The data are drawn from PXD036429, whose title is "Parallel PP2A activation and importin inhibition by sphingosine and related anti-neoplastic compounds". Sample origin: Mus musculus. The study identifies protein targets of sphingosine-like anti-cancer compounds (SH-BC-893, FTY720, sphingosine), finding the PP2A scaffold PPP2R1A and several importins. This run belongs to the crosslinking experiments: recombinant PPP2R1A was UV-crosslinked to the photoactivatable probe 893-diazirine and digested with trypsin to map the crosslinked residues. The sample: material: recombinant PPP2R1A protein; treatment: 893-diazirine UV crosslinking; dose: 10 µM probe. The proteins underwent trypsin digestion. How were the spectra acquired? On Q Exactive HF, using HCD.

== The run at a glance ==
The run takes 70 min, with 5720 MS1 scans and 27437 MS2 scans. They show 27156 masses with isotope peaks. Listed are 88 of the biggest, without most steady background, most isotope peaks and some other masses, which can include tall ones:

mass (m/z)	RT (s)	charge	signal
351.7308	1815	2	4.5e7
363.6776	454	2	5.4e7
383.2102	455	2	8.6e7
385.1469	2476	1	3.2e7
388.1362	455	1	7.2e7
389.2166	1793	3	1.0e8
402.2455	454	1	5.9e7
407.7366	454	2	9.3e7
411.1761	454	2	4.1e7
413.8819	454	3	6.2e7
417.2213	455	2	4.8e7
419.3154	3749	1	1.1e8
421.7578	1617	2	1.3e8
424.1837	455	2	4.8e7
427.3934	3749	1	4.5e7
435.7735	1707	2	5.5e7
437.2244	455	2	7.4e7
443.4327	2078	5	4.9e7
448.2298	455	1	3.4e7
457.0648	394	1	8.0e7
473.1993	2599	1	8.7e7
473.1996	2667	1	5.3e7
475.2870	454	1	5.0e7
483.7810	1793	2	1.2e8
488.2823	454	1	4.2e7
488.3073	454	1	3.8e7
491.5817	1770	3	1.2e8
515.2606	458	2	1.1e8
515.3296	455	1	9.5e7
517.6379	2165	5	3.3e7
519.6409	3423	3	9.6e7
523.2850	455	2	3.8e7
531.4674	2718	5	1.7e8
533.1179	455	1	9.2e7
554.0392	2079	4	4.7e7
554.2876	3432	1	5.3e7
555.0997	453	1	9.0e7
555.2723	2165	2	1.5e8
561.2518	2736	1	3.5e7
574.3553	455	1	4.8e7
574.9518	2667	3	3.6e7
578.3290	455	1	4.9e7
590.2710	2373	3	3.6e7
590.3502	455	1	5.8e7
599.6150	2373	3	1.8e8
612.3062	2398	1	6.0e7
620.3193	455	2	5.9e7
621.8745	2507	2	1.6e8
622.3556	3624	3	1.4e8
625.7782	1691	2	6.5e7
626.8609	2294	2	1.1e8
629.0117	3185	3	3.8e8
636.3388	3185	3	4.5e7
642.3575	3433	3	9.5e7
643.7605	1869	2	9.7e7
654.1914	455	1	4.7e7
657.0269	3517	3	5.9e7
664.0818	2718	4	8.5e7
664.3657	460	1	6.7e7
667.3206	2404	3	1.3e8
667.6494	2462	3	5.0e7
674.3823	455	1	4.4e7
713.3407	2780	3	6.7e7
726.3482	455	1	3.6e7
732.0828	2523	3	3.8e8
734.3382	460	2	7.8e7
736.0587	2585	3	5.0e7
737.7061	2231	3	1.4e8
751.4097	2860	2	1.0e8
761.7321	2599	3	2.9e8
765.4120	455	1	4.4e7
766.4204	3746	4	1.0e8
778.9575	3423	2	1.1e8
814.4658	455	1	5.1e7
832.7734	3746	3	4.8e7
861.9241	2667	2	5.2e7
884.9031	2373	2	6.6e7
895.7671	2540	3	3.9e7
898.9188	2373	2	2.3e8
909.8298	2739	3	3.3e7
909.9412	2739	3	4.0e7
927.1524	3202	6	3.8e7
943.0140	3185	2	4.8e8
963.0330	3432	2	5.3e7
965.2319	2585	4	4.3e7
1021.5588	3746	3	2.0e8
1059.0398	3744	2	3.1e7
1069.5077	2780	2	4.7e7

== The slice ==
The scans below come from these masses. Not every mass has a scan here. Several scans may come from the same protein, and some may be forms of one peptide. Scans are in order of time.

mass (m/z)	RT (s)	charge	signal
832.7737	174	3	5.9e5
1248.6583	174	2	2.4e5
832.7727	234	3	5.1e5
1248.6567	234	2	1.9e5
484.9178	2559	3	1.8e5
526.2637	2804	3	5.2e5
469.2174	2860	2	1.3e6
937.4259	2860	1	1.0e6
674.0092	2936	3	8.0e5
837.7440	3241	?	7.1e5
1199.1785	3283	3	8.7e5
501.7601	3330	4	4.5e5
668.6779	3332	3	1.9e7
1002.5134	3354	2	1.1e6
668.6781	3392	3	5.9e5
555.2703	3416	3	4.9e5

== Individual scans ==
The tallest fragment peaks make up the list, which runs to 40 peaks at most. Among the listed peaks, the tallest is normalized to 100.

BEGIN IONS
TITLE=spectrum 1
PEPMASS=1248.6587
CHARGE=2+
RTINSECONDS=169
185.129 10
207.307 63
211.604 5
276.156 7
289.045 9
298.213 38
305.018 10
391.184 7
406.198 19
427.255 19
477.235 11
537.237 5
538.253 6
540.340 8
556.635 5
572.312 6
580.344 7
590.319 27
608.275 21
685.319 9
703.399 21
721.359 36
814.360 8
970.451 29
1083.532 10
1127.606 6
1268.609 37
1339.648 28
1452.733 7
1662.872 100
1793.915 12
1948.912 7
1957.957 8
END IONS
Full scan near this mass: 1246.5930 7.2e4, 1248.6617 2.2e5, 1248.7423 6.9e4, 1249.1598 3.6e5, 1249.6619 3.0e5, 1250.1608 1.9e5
Peak identities:
276.16: y2
391.18: y3
538.25: y4
685.32: y5
814.36: y6
970.45: y8
1083.53: y9
1268.61: y11
1339.65: y12
1452.73: y13
1662.87: y15
1793.92: y16
185.13: b2
298.21: b3
540.34: b5
703.40: b6
406.20: int IEY
427.26: int AIIE
537.24: int IEYM
580.34: int PLLAGQ
Peptide call: LAIIEYMPLLAGQLGVEFFDEK
Est. probability: 98%
From: Serine/threonine-protein phosphatase 2A 65 kDa regulatory subunit A alpha isoform (Ppp2r1a, Q76MZ3) (or a close relative)

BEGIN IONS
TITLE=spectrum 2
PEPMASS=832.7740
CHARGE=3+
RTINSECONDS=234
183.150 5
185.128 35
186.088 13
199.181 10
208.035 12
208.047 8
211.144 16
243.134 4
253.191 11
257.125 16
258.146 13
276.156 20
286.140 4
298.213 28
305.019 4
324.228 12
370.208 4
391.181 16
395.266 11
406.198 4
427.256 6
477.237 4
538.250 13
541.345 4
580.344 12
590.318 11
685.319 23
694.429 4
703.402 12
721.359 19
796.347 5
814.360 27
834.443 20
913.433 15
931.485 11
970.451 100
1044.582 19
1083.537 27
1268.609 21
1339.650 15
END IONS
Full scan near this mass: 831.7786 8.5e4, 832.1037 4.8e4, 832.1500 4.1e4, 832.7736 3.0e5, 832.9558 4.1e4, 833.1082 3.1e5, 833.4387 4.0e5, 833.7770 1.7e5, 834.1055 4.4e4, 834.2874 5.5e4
Same neutral mass as scan 1, in a different charge state. The peaks in common include scan 1's y3, y4, y5, y6, y8, y9, y11 and y12.
Peak identities:
276.16: y2
391.18: y3
538.25: y4
685.32: y5
814.36: y6
913.43: y7
970.45: y8
1083.54: y9
1268.61: y11
1339.65: y12
185.13: b2
298.21: b3
703.40: b6
834.44: b7
1044.58: b9
258.15: y2-H2O
796.35: y6-H2O
183.15: int PL-CO
186.09: int GQ
211.14: int PL
243.13: int IE
257.13: int AGQ
286.14: int GVE
324.23: int PLL
370.21: int LAGQ
395.27: int PLLA
406.20: int IEY
427.26: int AIIE
580.34: int PLLAGQ
Peptide call: LAIIEYMPLLAGQLGVEFFDEK
Est. probability: 99%
From: Serine/threonine-protein phosphatase 2A 65 kDa regulatory subunit A alpha isoform (Ppp2r1a, Q76MZ3) (or a close relative)

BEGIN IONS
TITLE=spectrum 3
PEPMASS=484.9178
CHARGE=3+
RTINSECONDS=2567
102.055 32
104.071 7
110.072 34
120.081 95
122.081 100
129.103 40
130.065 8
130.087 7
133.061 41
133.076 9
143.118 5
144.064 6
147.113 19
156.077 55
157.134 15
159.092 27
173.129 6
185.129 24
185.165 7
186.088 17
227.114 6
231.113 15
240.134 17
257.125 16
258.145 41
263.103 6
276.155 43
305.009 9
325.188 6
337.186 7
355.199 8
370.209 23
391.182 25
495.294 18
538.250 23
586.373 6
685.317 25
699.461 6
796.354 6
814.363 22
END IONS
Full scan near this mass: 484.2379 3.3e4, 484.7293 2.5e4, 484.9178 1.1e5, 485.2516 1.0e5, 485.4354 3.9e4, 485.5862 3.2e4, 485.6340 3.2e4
Relative to scan 2, this peptide measures about 1043.57 Da lighter. Shared peaks include scan 2's b2, y2, y3, y4, y5 and y6.
Peak identities:
147.11: y1
276.16: y2
391.18: y3
538.25: y4
685.32: y5
814.36: y6
185.13: b2
370.21: b4
129.10: y1-H2O
130.09: y1-NH3
258.15: y2-H2O
796.35: y6-H2O
157.13: a2
186.09: int GQ
257.13: int AGQ
263.10: int FD
102.06: imm E
120.08: imm F
Peptide call: LAGQLGVEFFDEK
Est. probability: 99%
From: Serine/threonine-protein phosphatase 2A 65 kDa regulatory subunit A alpha isoform (Ppp2r1a, Q76MZ3) (or a close relative)

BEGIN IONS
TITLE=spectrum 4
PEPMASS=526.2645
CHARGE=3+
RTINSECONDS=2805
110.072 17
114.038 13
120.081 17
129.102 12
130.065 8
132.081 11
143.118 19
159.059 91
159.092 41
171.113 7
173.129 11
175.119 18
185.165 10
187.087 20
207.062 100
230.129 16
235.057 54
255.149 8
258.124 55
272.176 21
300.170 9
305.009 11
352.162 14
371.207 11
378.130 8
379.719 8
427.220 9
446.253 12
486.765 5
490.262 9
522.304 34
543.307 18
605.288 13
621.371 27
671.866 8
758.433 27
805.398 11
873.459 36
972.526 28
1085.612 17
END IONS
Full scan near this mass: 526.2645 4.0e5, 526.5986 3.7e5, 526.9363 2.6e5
Peak identities:
175.12: y1
522.30: y4
621.37: y5
758.43: y6
379.72: y6++
873.46: y7
972.53: y8
486.77: y8++
1085.61: y9
543.31: y9++
671.87: y11++
235.06: b2
371.21: y6-NH3++
207.06: a2
230.13: int AW-CO
258.12: int AW
272.18: int WL-CO
300.17: int WL
352.16: int VDH
110.07: imm H
159.09: imm W
Peptide call: CMAWLVDHVYAIR
Est. probability: 99%
From: Serine/threonine-protein phosphatase 2A 65 kDa regulatory subunit A alpha isoform (Ppp2r1a, Q76MZ3) (or a close relative)

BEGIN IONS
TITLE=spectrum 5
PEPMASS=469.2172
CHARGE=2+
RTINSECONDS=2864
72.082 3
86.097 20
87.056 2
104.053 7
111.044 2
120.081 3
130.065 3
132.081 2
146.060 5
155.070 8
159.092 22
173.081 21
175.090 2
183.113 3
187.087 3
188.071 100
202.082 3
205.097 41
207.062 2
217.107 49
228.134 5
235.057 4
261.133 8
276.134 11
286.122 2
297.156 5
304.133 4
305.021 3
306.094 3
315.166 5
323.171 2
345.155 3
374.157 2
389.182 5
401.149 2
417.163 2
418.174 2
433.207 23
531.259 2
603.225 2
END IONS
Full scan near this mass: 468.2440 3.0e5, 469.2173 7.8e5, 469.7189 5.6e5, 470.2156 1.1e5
Peak identities:
205.10: y1
276.13: y2
228.13: b2
315.17: b3
531.26: b5
187.09: y1-H2O
297.16: b3-H2O
286.12: int SLC-H2O
304.13: int SLC
306.09: int CMA
418.17: int NSLC
86.10: imm L/I
87.06: imm N
104.05: imm M
159.09: imm W
Peptide call: LNSLCMAW
Est. probability: 98%
From: Serine/threonine-protein phosphatase 2A 65 kDa regulatory subunit A alpha isoform (Ppp2r1a, Q76MZ3) (or a close relative)

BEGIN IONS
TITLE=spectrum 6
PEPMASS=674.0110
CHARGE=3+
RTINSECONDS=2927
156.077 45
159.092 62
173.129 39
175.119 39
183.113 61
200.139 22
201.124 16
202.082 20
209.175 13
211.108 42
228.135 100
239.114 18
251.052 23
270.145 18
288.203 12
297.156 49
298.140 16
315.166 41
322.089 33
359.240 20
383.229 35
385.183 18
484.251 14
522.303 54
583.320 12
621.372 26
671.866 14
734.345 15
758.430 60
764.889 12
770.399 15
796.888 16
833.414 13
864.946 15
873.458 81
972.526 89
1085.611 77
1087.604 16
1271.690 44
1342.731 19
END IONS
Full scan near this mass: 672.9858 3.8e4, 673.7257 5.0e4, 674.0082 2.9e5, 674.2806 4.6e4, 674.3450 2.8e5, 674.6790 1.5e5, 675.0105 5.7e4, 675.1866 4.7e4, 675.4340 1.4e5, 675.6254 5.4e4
Against scan 4, the neutral mass is about 443.24 Da heavier. The peaks in common include scan 4's y1, y4, y5, y6, y7, y8, y9 and y11++.
Peak identities:
175.12: y1
288.20: y2
359.24: y3
522.30: y4
621.37: y5
758.43: y6
873.46: y7
972.53: y8
1085.61: y9
1271.69: y10
1342.73: y11
671.87: y11++
796.89: y13++
228.14: b2
315.17: b3
764.89: y13-CH4SO++
211.11: b2-NH3
297.16: b3-H2O
298.14: b3-NH3
200.14: a2
173.13: int SL-CO
183.11: int SL-H2O
201.12: int SL
202.08: int NS
251.05: int CM[Oxidation]
322.09: int CM[Oxidation]A
159.09: imm W
Peptide call: LNSLCM[Oxidation]AWLVDHVYAIR
Est. probability: 99%
From: Serine/threonine-protein phosphatase 2A 65 kDa regulatory subunit A alpha isoform (Ppp2r1a, Q76MZ3) (or a close relative)

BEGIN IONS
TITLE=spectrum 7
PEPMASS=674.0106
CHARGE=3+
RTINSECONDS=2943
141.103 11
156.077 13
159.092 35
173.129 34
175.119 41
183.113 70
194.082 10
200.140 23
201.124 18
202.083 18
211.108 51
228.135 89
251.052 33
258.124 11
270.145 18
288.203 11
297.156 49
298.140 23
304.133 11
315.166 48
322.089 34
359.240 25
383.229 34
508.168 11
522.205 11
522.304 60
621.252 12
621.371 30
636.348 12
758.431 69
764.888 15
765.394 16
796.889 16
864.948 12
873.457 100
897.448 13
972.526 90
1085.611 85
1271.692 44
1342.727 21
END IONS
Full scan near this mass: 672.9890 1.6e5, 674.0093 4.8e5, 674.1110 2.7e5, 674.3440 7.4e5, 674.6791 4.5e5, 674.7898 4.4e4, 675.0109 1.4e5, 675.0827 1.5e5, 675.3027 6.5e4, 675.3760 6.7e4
The same precursor as scan 6 and at about the same time. The peaks in common include scan 6's y5, y6, y7, y8, y9, y10, y11 and y13++.
Peak identities:
175.12: y1
288.20: y2
359.24: y3
522.30: y4
621.37: y5
758.43: y6
873.46: y7
972.53: y8
1085.61: y9
1271.69: y10
636.35: y10++
1342.73: y11
796.89: y13++
228.14: b2
315.17: b3
764.89: y13-CH4SO++
211.11: b2-NH3
297.16: b3-H2O
298.14: b3-NH3
200.14: a2
173.13: int SL-CO
183.11: int SL-H2O
201.12: int SL
202.08: int NS
251.05: int CM[Oxidation]
258.12: int AW
304.13: int SLC
322.09: int CM[Oxidation]A
508.17: int CM[Oxidation]AW
159.09: imm W
765.39: y13-CH4SO++ 13C
Peptide call: LNSLCM[Oxidation]AWLVDHVYAIR
Est. probability: 99%
From: Serine/threonine-protein phosphatase 2A 65 kDa regulatory subunit A alpha isoform (Ppp2r1a, Q76MZ3) (or a close relative)

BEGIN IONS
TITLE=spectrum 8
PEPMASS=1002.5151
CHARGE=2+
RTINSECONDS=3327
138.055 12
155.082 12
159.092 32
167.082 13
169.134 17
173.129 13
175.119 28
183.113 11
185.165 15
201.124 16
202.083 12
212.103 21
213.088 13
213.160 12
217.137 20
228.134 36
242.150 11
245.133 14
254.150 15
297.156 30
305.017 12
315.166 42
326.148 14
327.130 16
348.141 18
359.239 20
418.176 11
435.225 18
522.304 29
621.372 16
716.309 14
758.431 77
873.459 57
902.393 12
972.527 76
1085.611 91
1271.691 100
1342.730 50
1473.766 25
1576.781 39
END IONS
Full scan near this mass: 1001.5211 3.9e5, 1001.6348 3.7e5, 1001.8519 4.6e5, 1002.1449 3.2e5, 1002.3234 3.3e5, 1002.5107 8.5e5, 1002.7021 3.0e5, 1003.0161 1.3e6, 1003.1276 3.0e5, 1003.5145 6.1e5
Against scan 7, this peptide measures about 15.99 Da lighter. Recurring here: that scan's y4, y5, y6, y7, y8, y9, y10 and y11.
Peak identities:
175.12: y1
359.24: y3
522.30: y4
621.37: y5
758.43: y6
873.46: y7
972.53: y8
1085.61: y9
1271.69: y10
1342.73: y11
1473.77: y12
1576.78: y13
228.13: b2
315.17: b3
297.16: b3-H2O
716.31: b7-NH3
902.39: b8-NH3
173.13: int SL-CO
183.11: int SL-H2O
185.17: int LV-CO
201.12: int SL
202.08: int NS
213.16: int LV
348.14: int LCM
418.18: int NSLC
159.09: imm W
Peptide call: LNSLCMAWLVDHVYAIR
Est. probability: 99%
From: Serine/threonine-protein phosphatase 2A 65 kDa regulatory subunit A alpha isoform (Ppp2r1a, Q76MZ3) (or a close relative)

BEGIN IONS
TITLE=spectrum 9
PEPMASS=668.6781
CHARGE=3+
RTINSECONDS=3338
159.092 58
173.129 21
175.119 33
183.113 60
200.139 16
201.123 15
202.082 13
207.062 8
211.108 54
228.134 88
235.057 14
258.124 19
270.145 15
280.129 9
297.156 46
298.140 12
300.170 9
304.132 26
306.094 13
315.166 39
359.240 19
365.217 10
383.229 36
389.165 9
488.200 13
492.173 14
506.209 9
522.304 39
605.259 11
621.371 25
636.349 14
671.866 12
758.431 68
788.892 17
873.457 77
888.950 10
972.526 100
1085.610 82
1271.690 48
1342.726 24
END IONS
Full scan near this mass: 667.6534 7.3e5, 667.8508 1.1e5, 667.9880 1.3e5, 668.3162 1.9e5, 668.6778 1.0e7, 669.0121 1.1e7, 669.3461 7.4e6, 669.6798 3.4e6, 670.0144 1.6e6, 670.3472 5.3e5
The same neutral mass as scan 8, in a different charge state and at about the same time. The peaks in common include that scan's y4, y5, y6, y7, y8, y9, y10 and y11.
Peak identities:
175.12: y1
359.24: y3
522.30: y4
621.37: y5
758.43: y6
873.46: y7
972.53: y8
1085.61: y9
1271.69: y10
636.35: y10++
1342.73: y11
671.87: y11++
788.89: y13++
888.95: y15++
228.13: b2
315.17: b3
211.11: b2-NH3
297.16: b3-H2O
298.14: b3-NH3
200.14: a2
173.13: int SL-CO
183.11: int SL-H2O
201.12: int SL
202.08: int NS
207.06: int CM-CO
235.06: int CM
258.12: int AW
300.17: int WL
304.13: int SLC
306.09: int CMA
389.17: int MAW
492.17: int CMAW
159.09: imm W
Peptide call: LNSLCMAWLVDHVYAIR
Est. probability: 99%
From: Serine/threonine-protein phosphatase 2A 65 kDa regulatory subunit A alpha isoform (Ppp2r1a, Q76MZ3) (or a close relative)

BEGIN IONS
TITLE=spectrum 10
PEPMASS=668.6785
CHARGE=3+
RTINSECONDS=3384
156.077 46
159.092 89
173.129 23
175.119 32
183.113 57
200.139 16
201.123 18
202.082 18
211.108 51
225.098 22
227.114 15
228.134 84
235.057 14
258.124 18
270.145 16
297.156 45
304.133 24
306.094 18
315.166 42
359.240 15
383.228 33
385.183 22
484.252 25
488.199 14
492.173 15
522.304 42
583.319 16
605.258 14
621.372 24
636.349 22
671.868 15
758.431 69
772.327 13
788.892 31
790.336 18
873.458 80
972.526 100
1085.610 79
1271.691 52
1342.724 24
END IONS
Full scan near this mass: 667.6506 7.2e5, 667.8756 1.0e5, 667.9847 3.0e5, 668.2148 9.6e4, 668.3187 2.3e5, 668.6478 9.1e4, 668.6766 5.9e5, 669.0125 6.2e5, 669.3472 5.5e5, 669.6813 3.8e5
The same precursor as scan 9. The peaks in common include that scan's y7, y8, y9, y10, y10++, y11, y11++ and y13++.
Peak identities:
175.12: y1
359.24: y3
522.30: y4
621.37: y5
758.43: y6
873.46: y7
972.53: y8
1085.61: y9
1271.69: y10
636.35: y10++
1342.72: y11
671.87: y11++
788.89: y13++
228.13: b2
315.17: b3
211.11: b2-NH3
297.16: b3-H2O
200.14: a2
173.13: int SL-CO
183.11: int SL-H2O
201.12: int SL
202.08: int NS
235.06: int CM
258.12: int AW
304.13: int SLC
306.09: int CMA
492.17: int CMAW
159.09: imm W
Peptide call: LNSLCMAWLVDHVYAIR
Est. probability: 99%
From: Serine/threonine-protein phosphatase 2A 65 kDa regulatory subunit A alpha isoform (Ppp2r1a, Q76MZ3) (or a close relative)

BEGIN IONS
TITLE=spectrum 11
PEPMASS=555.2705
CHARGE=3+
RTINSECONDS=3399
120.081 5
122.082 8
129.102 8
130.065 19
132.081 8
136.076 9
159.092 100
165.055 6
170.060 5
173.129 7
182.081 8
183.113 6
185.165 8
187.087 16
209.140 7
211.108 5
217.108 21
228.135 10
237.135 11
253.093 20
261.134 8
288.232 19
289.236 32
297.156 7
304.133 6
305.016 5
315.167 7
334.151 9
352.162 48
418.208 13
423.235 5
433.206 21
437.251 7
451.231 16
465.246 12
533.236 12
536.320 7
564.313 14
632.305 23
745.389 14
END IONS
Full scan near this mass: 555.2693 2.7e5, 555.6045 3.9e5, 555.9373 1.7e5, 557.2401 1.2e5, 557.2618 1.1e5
Relative to scan 9, this peptide measures about 340.22 Da lighter. Recurring here: that scan's b2 and b3. Moved by the same mass: that scan's y4 to 182.08 (y1 here), y6 to 418.21 (y3 here), y7 to 533.24 (y4 here), y8 to 632.31 (y5 here), y9 to 745.39 (y6 here).
Peak identities:
182.08: y1
418.21: y3
533.24: y4
632.31: y5
745.39: y6
228.14: b2
315.17: b3
211.11: b2-NH3
297.16: b3-H2O
304.13: int SLC
352.16: int VDH
451.23: int VDHV
465.25: int LVDH
136.08: imm Y
159.09: imm W
Peptide call: LNSLCMAWLVDHVY
Est. probability: 99%
From: Serine/threonine-protein phosphatase 2A 65 kDa regulatory subunit A alpha isoform (Ppp2r1a, Q76MZ3) (or a close relative)

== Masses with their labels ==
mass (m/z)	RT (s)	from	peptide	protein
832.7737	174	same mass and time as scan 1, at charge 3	LAIIEYMPLLAGQLGVEFFDEK	Ppp2r1a (or a close relative)
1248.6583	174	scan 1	LAIIEYMPLLAGQLGVEFFDEK	Ppp2r1a (or a close relative)
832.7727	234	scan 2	LAIIEYMPLLAGQLGVEFFDEK	Ppp2r1a (or a close relative)
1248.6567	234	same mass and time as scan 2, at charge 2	LAIIEYMPLLAGQLGVEFFDEK	Ppp2r1a (or a close relative)
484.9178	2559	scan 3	LAGQLGVEFFDEK	Ppp2r1a (or a close relative)
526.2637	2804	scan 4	CMAWLVDHVYAIR	Ppp2r1a (or a close relative)
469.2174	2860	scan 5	LNSLCMAW	Ppp2r1a (or a close relative)
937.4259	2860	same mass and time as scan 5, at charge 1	LNSLCMAW	Ppp2r1a (or a close relative)
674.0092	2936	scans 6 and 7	LNSLCM[Oxidation]AWLVDHVYAIR	Ppp2r1a (or a close relative)
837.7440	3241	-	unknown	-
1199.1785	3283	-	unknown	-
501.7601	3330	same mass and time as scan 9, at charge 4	LNSLCMAWLVDHVYAIR	Ppp2r1a (or a close relative)
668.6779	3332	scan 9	LNSLCMAWLVDHVYAIR	Ppp2r1a (or a close relative)
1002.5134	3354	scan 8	LNSLCMAWLVDHVYAIR	Ppp2r1a (or a close relative)
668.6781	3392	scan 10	LNSLCMAWLVDHVYAIR	Ppp2r1a (or a close relative)
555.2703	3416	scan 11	LNSLCMAWLVDHVY	Ppp2r1a (or a close relative)

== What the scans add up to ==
- Scans 1, 2, 3, 4, 5, 6, 7, 8, 9, 10 and 11: 6 peptides of Serine/threonine-protein phosphatase 2A 65 kDa regulatory subunit A alpha isoform (Ppp2r1a, Q76MZ3). These scans cover residues 421-459 of its 589 residues. Each could also come from a close relative.